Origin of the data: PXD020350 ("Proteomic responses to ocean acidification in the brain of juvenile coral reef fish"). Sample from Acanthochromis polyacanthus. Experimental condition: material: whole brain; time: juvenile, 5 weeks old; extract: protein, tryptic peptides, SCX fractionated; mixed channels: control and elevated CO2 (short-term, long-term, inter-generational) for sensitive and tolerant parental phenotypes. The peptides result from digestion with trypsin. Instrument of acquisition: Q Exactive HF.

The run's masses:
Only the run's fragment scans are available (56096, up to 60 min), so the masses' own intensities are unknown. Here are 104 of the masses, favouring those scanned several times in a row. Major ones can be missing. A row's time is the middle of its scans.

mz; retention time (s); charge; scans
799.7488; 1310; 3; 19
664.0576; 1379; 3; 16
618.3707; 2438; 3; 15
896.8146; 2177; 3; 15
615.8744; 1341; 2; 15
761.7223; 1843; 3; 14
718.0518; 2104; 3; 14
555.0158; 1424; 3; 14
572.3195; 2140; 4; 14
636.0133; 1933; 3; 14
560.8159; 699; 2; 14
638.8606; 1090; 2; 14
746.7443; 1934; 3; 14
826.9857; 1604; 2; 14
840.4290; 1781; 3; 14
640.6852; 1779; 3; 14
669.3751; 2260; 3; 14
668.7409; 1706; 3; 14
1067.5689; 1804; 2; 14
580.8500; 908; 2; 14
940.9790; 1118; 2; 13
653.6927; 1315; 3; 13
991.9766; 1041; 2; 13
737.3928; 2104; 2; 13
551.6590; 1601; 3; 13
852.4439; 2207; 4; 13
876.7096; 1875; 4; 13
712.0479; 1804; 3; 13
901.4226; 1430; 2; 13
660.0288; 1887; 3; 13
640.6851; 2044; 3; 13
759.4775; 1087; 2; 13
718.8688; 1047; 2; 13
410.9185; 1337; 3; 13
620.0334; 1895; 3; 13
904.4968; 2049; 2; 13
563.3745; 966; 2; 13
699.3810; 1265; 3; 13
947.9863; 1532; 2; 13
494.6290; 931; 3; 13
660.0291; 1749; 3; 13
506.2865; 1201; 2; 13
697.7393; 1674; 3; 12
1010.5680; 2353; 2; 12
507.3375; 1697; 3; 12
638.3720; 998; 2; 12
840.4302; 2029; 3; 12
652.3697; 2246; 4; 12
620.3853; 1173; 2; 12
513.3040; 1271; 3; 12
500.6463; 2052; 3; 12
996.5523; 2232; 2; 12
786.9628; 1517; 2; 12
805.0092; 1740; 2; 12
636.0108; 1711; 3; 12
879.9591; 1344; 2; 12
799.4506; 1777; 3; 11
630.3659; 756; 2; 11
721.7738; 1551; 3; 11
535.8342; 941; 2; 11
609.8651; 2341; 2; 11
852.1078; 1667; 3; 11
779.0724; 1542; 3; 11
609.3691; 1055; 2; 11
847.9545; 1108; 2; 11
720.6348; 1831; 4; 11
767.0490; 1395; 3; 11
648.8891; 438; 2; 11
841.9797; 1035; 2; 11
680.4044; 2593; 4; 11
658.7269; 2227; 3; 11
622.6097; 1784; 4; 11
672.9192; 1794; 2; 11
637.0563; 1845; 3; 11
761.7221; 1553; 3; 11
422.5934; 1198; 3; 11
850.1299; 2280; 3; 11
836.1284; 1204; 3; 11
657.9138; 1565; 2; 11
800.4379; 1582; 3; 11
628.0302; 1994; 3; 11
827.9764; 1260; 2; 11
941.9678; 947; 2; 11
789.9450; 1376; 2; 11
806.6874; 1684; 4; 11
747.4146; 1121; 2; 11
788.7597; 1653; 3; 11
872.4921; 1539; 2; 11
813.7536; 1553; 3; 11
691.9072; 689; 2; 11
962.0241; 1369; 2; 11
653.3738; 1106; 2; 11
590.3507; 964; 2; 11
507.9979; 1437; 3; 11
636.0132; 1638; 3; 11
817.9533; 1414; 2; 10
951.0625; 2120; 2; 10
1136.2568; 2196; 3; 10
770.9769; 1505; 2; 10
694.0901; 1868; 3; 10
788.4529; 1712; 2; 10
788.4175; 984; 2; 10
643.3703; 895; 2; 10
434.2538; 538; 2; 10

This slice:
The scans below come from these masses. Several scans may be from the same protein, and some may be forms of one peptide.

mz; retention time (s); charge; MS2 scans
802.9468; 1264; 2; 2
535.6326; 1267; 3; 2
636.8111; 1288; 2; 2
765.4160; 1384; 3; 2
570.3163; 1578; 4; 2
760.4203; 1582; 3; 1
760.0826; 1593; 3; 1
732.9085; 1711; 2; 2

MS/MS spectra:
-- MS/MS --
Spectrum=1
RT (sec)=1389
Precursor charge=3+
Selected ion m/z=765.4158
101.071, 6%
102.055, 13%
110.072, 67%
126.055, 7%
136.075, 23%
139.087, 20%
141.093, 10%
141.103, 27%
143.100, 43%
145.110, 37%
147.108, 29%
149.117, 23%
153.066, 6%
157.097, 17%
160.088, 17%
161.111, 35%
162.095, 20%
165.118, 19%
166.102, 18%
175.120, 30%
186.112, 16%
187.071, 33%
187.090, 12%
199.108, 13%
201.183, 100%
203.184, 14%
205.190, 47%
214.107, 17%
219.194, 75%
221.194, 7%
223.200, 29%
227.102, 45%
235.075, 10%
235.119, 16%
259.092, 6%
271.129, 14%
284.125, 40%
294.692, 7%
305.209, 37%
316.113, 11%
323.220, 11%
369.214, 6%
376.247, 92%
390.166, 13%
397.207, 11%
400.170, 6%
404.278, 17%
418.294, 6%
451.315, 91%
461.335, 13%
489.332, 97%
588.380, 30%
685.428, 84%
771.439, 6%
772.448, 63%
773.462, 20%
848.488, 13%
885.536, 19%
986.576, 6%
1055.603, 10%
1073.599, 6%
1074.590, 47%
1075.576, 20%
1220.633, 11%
Candidate: (+304.21)-ALPADITSM(+15.99)PEYPHK(+304.21)
Assignment confidence: 99%
Alternatives: none found
Annotation: 102.055 -> imm E, 110.072 -> imm H, 136.075 -> imm Y, 284.125 -> internal-PAD, 294.692 -> y(2)^2, 305.209 -> cleaved tag, 376.247 -> b(1), 390.166 -> internal-PEY, 397.207 -> internal-LPAD, 451.315 -> y(1), 461.335 -> a(2), 489.332 -> b(2), 588.380 -> y(2), 685.428 -> y(3), 772.448 -> b(5), 848.488 -> y(4), 885.536 -> b(6), 986.576 -> b(7), 1055.603 -> b(8)-18, 1073.599 -> b(8), 1074.590 -> y(6), 1220.633 -> b(9)

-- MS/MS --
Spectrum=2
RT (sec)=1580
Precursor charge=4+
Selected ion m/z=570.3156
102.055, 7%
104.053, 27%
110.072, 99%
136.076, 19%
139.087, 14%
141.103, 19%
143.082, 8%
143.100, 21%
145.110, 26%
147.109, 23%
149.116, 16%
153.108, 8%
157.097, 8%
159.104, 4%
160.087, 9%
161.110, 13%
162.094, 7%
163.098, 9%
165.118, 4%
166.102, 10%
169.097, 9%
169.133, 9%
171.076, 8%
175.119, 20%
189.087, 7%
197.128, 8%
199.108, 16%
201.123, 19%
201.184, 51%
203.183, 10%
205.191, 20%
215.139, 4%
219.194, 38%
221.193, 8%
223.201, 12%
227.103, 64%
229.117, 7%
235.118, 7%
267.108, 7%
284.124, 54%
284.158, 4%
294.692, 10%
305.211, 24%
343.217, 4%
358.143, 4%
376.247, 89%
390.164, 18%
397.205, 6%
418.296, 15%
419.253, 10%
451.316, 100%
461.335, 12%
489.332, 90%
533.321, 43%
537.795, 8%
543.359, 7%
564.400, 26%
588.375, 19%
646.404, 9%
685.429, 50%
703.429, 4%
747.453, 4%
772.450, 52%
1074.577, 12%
Compared with scan 1, this peptide measures about 15.99 Da lighter. The peaks in common include scan 1's b(1), b(2), b(5), y(1), y(2), y(2)^2, y(3) and y(6).
Candidate: (+304.21)-ALPADITSMPEYPHK(+304.21)
Assignment confidence: 99%
Alternatives: none found
Annotation: 102.055 -> imm E, 104.053 -> imm M, 110.072 -> imm H, 136.076 -> imm Y, 141.103 -> internal-PA-28, 169.097 -> internal-PA, 171.076 -> internal-TS-18, 189.087 -> internal-TS, 197.128 -> internal-IT-18, 199.108 -> internal-PE-28, 201.123 -> internal-DI-28, 215.139 -> internal-IT, 227.103 -> internal-PE, 229.117 -> internal-DI, 235.118 -> internal-PH, 284.124 -> internal-PAD, 294.692 -> y(2)^2, 305.211 -> cleaved tag, 343.217 -> y(3)^2, 358.143 -> internal-MPE, 376.247 -> b(1), 390.164 -> internal-PEY, 397.205 -> internal-LPAD, 451.316 -> y(1), 461.335 -> a(2), 489.332 -> b(2), 537.795 -> y(6)^2, 588.375 -> y(2), 685.429 -> y(3), 772.450 -> b(5), 1074.577 -> y(6)

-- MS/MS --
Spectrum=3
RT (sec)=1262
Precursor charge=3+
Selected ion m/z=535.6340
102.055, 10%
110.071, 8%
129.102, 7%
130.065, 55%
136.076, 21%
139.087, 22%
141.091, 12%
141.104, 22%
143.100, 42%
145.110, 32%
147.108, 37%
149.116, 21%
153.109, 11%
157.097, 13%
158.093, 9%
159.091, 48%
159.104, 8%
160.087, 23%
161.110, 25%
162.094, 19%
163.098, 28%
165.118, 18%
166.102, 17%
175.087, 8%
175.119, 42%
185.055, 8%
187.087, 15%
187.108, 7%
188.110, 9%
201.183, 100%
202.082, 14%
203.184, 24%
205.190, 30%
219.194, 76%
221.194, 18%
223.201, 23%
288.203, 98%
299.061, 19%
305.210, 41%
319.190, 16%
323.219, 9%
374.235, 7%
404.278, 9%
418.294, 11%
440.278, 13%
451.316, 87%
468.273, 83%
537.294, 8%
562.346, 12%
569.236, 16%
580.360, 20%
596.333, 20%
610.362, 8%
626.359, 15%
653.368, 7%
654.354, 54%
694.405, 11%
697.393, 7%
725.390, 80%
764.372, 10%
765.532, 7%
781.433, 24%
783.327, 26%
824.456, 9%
Candidate: (+304.21)-YWAVSNEK(+304.21)
Assignment confidence: 99%
Alternatives: none found
Annotation: 102.055 -> imm E, 136.076 -> imm Y, 159.091 -> imm W, 305.210 -> cleaved tag, 440.278 -> a(1), 451.316 -> y(1), 468.273 -> b(1), 562.346 -> y(2)-18, 580.360 -> y(2), 626.359 -> a(2), 654.354 -> b(2), 694.405 -> y(3), 697.393 -> a(3), 725.390 -> b(3), 781.433 -> y(4), 824.456 -> b(4)

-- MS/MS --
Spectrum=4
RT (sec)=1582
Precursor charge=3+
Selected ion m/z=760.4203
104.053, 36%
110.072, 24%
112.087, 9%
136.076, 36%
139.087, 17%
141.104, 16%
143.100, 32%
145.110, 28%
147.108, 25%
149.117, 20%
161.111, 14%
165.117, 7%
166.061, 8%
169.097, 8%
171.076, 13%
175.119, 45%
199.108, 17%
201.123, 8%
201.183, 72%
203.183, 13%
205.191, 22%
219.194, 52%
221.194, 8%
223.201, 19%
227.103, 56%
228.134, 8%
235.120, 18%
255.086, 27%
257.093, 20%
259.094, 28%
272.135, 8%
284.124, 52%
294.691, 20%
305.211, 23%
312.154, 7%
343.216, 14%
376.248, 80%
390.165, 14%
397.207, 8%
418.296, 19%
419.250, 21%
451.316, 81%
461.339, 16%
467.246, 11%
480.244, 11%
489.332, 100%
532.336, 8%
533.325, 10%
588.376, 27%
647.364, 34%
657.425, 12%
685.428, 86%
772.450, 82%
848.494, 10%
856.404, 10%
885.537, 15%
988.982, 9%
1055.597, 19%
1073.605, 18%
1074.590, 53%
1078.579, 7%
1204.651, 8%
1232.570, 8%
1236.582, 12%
Candidate: (+304.21)-ALPADITSMPEYPHK(+304.21) picked at isotope +1
Assignment confidence: 99%
Alternatives: none found
Annotation: 104.053 -> imm M, 110.072 -> imm H, 136.076 -> imm Y, 141.104 -> internal-PA-28, 169.097 -> internal-PA, 199.108 -> internal-PE-28, 227.103 -> internal-PE, 235.120 -> internal-PH, 284.124 -> internal-PAD, 294.691 -> y(2)^2, 305.211 -> cleaved tag, 343.216 -> y(3)^2, 376.248 -> b(1), 390.165 -> internal-PEY, 397.207 -> internal-LPAD, 451.316 -> y(1), 461.339 -> a(2), 489.332 -> b(2), 588.376 -> y(2), 657.425 -> b(4), 685.428 -> y(3), 772.450 -> b(5), 848.494 -> y(4), 885.537 -> b(6), 1055.597 -> b(8)-18, 1073.605 -> b(8), 1074.590 -> y(6), 1204.651 -> b(9)

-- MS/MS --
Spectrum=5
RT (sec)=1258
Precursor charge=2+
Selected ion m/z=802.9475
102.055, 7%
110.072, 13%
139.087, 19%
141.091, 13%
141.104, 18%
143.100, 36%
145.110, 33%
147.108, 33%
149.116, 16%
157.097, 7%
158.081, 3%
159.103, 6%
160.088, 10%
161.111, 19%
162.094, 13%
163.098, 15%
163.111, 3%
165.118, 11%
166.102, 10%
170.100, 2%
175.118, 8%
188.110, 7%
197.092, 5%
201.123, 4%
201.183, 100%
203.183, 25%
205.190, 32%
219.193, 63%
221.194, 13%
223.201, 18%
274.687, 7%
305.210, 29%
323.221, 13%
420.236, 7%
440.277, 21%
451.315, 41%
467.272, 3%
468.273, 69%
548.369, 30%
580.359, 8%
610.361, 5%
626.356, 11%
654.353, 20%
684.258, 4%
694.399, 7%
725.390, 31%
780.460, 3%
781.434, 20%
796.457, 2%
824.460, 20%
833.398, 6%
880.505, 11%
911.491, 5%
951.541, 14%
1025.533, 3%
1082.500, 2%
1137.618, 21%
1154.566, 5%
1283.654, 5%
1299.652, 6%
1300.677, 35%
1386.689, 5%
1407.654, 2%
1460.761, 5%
Same neutral mass as scan 3, in a different charge state and at about the same time. The peaks in common include that scan's b(1), b(2), b(3), b(4), y(1), y(2), y(3) and y(4).
Candidate: (+304.21)-YWAVSNEK(+304.21)
Assignment confidence: 99%
Alternatives: none found
Annotation: 102.055 -> imm E, 305.210 -> cleaved tag, 440.277 -> a(1), 451.315 -> y(1), 467.272 -> y(6)-18^2, 468.273 -> b(1), 580.359 -> y(2), 626.356 -> a(2), 654.353 -> b(2), 694.399 -> y(3), 725.390 -> b(3), 781.434 -> y(4), 824.460 -> b(4), 880.505 -> y(5), 911.491 -> b(5), 951.541 -> y(6), 1025.533 -> b(6), 1137.618 -> y(7), 1154.566 -> b(7)

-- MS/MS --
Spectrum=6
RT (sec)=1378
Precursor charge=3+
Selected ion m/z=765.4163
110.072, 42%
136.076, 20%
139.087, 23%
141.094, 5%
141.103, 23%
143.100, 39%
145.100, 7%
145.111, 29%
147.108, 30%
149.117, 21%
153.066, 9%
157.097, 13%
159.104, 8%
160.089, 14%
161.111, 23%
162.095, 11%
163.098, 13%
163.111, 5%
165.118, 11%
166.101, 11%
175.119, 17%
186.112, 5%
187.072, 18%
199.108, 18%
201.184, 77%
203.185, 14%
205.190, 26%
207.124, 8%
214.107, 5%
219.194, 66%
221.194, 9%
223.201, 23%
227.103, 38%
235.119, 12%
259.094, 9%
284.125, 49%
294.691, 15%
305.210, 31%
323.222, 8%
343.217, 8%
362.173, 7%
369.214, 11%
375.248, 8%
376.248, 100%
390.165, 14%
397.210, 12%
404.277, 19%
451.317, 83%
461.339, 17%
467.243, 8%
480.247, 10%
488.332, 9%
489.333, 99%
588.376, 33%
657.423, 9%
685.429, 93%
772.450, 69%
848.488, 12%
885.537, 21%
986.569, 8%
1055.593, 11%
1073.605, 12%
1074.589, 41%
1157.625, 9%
The same precursor as scan 1 and at about the same time. The peaks in common include scan 1's b(7), b(8), y(1), y(2), y(2)^2, y(3), y(4) and y(6).
Candidate: (+304.21)-ALPADITSM(+15.99)PEYPHK(+304.21)
Assignment confidence: 99%
Alternatives: none found
Annotation: 110.072 -> imm H, 136.076 -> imm Y, 187.072 -> internal-AD, 199.108 -> internal-PE-28, 207.124 -> internal-PH-28, 227.103 -> internal-PE, 235.119 -> internal-PH, 284.125 -> internal-PAD, 294.691 -> y(2)^2, 305.210 -> cleaved tag, 343.217 -> y(3)^2, 376.248 -> b(1), 390.165 -> internal-PEY, 397.210 -> internal-LPAD, 451.317 -> y(1), 461.339 -> a(2), 489.333 -> b(2), 588.376 -> y(2), 657.423 -> b(4), 685.429 -> y(3), 772.450 -> b(5), 848.488 -> y(4), 885.537 -> b(6), 986.569 -> b(7), 1055.593 -> b(8)-18, 1073.605 -> b(8), 1074.589 -> y(6), 1157.625 -> y(7)-64

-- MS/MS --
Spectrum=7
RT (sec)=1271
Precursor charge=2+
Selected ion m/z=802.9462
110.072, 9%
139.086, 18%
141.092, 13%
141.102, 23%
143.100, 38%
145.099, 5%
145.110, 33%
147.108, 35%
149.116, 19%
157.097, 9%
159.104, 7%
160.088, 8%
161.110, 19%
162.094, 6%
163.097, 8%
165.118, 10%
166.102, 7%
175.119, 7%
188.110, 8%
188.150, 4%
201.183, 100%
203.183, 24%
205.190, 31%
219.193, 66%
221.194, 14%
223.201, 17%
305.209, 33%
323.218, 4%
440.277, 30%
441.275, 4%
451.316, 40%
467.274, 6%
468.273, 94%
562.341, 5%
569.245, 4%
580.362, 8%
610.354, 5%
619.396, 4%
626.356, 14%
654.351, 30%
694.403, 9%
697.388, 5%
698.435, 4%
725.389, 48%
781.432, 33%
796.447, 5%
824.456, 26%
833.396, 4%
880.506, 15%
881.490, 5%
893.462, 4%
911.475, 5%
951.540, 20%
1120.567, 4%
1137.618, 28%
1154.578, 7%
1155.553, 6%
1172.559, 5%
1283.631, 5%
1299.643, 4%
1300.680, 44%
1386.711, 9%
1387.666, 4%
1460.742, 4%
The same neutral mass as scan 3, in a different charge state and at about the same time. Shared peaks include scan 3's b(1), b(2), b(3), b(4), y(1), y(2), y(3) and y(4).
Candidate: (+304.21)-YWAVSNEK(+304.21)
Assignment confidence: 99%
Alternatives: none found
Annotation: 305.209 -> cleaved tag, 440.277 -> a(1), 451.316 -> y(1), 467.274 -> y(6)-18^2, 468.273 -> b(1), 562.341 -> y(2)-18, 580.362 -> y(2), 626.356 -> a(2), 654.351 -> b(2), 694.403 -> y(3), 697.388 -> a(3), 725.389 -> b(3), 781.432 -> y(4), 824.456 -> b(4), 880.506 -> y(5), 951.540 -> y(6), 1137.618 -> y(7), 1154.578 -> b(7)

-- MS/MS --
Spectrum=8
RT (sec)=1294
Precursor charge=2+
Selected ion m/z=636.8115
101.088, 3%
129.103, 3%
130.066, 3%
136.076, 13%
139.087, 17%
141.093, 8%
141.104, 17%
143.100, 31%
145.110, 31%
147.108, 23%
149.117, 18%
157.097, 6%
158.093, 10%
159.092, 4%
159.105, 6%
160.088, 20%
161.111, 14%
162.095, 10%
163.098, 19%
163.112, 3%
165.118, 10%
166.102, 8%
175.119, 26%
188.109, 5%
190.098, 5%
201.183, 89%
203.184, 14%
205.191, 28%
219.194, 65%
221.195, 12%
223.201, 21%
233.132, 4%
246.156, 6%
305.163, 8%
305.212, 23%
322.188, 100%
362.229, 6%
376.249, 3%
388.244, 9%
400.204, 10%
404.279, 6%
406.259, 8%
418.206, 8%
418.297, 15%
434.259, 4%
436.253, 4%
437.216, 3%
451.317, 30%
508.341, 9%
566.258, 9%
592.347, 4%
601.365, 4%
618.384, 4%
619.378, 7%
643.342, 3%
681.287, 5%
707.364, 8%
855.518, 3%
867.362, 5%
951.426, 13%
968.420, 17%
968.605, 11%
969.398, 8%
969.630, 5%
Candidate: (+304.21)-TWDEDFR
Assignment confidence: 99%
Alternatives: none found
Annotation: 158.093 -> y(1)-17, 159.092 -> imm W, 175.119 -> y(1), 305.163 -> y(2)-17, 305.212 -> cleaved tag, 322.188 -> y(2), 406.259 -> b(1), 437.216 -> y(3), 566.258 -> y(4), 592.347 -> b(2), 681.287 -> y(5), 707.364 -> b(3), 867.362 -> y(6), 951.426 -> b(5)

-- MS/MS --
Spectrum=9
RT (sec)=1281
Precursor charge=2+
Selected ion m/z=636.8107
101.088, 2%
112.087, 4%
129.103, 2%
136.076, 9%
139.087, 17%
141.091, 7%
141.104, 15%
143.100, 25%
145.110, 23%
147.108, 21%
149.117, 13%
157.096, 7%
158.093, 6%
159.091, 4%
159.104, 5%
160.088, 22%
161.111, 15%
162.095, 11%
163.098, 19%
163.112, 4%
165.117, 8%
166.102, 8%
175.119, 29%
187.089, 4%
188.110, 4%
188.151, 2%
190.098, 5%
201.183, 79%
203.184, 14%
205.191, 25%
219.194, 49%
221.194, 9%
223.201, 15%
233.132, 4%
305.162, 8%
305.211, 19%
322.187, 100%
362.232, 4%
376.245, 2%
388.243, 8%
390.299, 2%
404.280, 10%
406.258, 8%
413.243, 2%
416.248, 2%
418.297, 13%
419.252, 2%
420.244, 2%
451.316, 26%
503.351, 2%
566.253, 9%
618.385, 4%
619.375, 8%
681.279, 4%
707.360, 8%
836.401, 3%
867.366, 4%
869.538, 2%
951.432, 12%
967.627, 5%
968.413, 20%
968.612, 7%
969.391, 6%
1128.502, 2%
Same precursor as scan 8 and at about the same time. Shared peaks include that scan's b(1), b(3), b(5), y(1), y(2), y(4), y(5) and y(6).
Candidate: (+304.21)-TWDEDFR
Assignment confidence: 99%
Alternatives: none found
Annotation: 112.087 -> imm R-17, 158.093 -> y(1)-17, 159.091 -> imm W, 175.119 -> y(1), 305.162 -> y(2)-17, 305.211 -> cleaved tag, 322.187 -> y(2), 406.258 -> b(1), 566.253 -> y(4), 681.279 -> y(5), 707.360 -> b(3), 836.401 -> b(4), 867.366 -> y(6), 951.432 -> b(5)

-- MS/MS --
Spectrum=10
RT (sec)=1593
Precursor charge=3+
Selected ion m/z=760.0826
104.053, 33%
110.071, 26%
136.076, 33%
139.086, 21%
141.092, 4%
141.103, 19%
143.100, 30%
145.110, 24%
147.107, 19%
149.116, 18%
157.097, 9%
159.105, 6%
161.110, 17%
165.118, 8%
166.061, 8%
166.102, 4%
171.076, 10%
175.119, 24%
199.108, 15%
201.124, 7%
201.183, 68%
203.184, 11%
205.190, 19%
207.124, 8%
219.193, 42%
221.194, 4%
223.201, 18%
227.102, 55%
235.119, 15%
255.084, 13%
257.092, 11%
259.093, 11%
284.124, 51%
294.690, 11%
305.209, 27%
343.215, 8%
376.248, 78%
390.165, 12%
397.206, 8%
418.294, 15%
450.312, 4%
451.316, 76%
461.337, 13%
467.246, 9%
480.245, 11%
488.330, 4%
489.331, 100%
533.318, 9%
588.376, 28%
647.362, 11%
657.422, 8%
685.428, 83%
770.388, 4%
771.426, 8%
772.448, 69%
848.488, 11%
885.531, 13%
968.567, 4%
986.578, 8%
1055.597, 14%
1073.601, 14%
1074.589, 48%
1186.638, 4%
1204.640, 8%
The same neutral mass as scan 2, in a different charge state and at about the same time. The peaks in common include scan 2's b(2), b(5), y(1), y(2), y(2)^2, y(3), y(3)^2 and y(6).
Candidate: (+304.21)-ALPADITSMPEYPHK(+304.21)
Assignment confidence: 99%
Alternatives: none found
Annotation: 104.053 -> imm M, 110.071 -> imm H, 136.076 -> imm Y, 199.108 -> internal-PE-28, 207.124 -> internal-PH-28, 227.102 -> internal-PE, 235.119 -> internal-PH, 284.124 -> internal-PAD, 294.690 -> y(2)^2, 305.209 -> cleaved tag, 343.215 -> y(3)^2, 376.248 -> b(1), 390.165 -> internal-PEY, 397.206 -> internal-LPAD, 451.316 -> y(1), 461.337 -> a(2), 489.331 -> b(2), 588.376 -> y(2), 657.422 -> b(4), 685.428 -> y(3), 772.448 -> b(5), 848.488 -> y(4), 885.531 -> b(6), 968.567 -> b(7)-18, 986.578 -> b(7), 1055.597 -> b(8)-18, 1073.601 -> b(8), 1074.589 -> y(6), 1186.638 -> b(9)-18, 1204.640 -> b(9)

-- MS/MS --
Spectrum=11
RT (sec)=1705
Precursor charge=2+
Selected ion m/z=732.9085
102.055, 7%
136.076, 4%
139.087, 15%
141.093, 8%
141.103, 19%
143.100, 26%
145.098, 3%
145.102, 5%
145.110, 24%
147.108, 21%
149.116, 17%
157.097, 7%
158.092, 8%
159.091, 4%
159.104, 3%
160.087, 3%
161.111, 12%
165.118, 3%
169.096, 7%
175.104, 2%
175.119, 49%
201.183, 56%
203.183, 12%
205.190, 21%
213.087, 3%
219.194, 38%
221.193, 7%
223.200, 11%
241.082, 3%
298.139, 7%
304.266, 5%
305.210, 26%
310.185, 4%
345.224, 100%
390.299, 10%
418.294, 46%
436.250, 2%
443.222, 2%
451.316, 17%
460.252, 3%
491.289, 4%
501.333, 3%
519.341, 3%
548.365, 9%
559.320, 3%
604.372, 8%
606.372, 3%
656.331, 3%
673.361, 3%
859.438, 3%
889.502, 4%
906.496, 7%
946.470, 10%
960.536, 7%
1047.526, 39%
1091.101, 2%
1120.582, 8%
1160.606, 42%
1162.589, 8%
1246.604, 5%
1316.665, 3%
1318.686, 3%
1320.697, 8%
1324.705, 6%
Candidate: (+304.21)-ITSWNVDGLR
Assignment confidence: 99%
Alternatives: none found
Annotation: 158.092 -> y(1)-17, 159.091 -> imm W, 175.119 -> y(1), 305.210 -> cleaved tag, 345.224 -> y(3), 390.299 -> a(1), 418.294 -> b(1), 443.222 -> y(4)-17, 460.252 -> y(4), 501.333 -> b(2)-18, 519.341 -> b(2), 559.320 -> y(5), 606.372 -> b(3), 656.331 -> y(6)-17, 673.361 -> y(6), 859.438 -> y(7), 906.496 -> b(5), 946.470 -> y(8), 1047.526 -> y(9), 1120.582 -> b(7), 1160.606 -> b(8)-17

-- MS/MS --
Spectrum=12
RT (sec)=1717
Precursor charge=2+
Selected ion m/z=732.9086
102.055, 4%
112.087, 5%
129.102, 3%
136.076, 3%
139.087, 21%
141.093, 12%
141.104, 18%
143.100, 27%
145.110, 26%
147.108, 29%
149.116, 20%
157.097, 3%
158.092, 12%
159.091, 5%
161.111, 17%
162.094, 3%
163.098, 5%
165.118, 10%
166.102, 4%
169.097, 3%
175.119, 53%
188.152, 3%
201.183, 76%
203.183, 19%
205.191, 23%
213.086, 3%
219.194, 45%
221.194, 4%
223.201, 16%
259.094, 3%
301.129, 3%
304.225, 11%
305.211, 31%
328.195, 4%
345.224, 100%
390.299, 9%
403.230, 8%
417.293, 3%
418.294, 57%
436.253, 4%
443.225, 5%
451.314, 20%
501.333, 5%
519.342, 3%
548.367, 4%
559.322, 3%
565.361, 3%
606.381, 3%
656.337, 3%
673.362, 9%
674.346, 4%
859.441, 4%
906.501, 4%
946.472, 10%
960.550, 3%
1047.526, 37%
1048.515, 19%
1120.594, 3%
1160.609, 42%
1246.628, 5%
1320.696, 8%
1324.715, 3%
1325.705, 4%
Same precursor as scan 11 and at about the same time. Shared peaks include that scan's b(7), y(1), y(3), y(5), y(6), y(7), y(8) and y(9).
Candidate: (+304.21)-ITSWNVDGLR
Assignment confidence: 99%
Alternatives: none found
Annotation: 112.087 -> imm R-17, 158.092 -> y(1)-17, 159.091 -> imm W, 175.119 -> y(1), 301.129 -> internal-WN, 305.211 -> cleaved tag, 328.195 -> y(3)-17, 345.224 -> y(3), 390.299 -> a(1), 418.294 -> b(1), 443.225 -> y(4)-17, 501.333 -> b(2)-18, 519.342 -> b(2), 559.322 -> y(5), 606.381 -> b(3), 656.337 -> y(6)-17, 673.362 -> y(6), 859.441 -> y(7), 906.501 -> b(5), 946.472 -> y(8), 1047.526 -> y(9), 1120.594 -> b(7)

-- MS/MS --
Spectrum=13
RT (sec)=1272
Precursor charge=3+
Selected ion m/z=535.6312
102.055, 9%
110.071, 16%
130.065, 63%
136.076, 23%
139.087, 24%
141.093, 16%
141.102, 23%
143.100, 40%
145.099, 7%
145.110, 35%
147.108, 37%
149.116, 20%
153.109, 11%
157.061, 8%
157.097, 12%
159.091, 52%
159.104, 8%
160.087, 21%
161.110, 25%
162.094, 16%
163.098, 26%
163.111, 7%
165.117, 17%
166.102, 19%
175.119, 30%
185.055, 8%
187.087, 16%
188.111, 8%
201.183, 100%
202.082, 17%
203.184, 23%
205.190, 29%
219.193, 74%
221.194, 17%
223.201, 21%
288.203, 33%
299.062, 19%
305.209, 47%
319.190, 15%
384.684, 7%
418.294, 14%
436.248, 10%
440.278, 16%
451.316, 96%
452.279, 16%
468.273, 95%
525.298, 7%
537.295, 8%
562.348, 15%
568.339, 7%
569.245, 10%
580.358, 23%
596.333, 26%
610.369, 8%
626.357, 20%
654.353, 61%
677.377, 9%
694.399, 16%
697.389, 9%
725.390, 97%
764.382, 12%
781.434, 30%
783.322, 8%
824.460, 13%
The same neutral mass as scan 7, at another charge and at about the same time. The peaks in common include scan 7's b(1), b(2), b(3), b(4), y(1), y(2), y(3) and y(4).
Candidate: (+304.21)-YWAVSNEK(+304.21)
Assignment confidence: 99%
Alternatives: none found
Annotation: 102.055 -> imm E, 136.076 -> imm Y, 159.091 -> imm W, 305.209 -> cleaved tag, 440.278 -> a(1), 451.316 -> y(1), 468.273 -> b(1), 562.348 -> y(2)-18, 580.358 -> y(2), 626.357 -> a(2), 654.353 -> b(2), 677.377 -> y(3)-17, 694.399 -> y(3), 697.389 -> a(3), 725.390 -> b(3), 781.434 -> y(4), 824.460 -> b(4)

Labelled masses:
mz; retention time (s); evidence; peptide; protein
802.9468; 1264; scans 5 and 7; (+304.21)-YWAVSNEK(+304.21); exodeoxyribonuclease III (A0A3Q1GLP6)
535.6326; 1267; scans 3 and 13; (+304.21)-YWAVSNEK(+304.21); exodeoxyribonuclease III (A0A3Q1GLP6)
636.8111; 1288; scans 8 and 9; (+304.21)-TWDEDFR; exodeoxyribonuclease III (A0A3Q1GLP6)
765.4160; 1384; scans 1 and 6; (+304.21)-ALPADITSM(+15.99)PEYPHK(+304.21); exodeoxyribonuclease III (A0A3Q1GLP6)
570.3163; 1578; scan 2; (+304.21)-ALPADITSMPEYPHK(+304.21); exodeoxyribonuclease III (A0A3Q1GLP6)
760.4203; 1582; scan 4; (+304.21)-ALPADITSMPEYPHK(+304.21) picked at isotope +1; exodeoxyribonuclease III (A0A3Q1GLP6)
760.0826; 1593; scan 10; (+304.21)-ALPADITSMPEYPHK(+304.21); exodeoxyribonuclease III (A0A3Q1GLP6)
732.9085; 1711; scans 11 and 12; (+304.21)-ITSWNVDGLR; exodeoxyribonuclease III (A0A3Q1GLP6)

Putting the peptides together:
- Scans 1, 2, 3, 4, 5, 6, 7, 8, 9, 10, 11, 12 and 13: 4 peptides of exodeoxyribonuclease III (A0A3Q1GLP6). These scans cover residues 52-61, 91-113 and 175-181 of its 326 residues.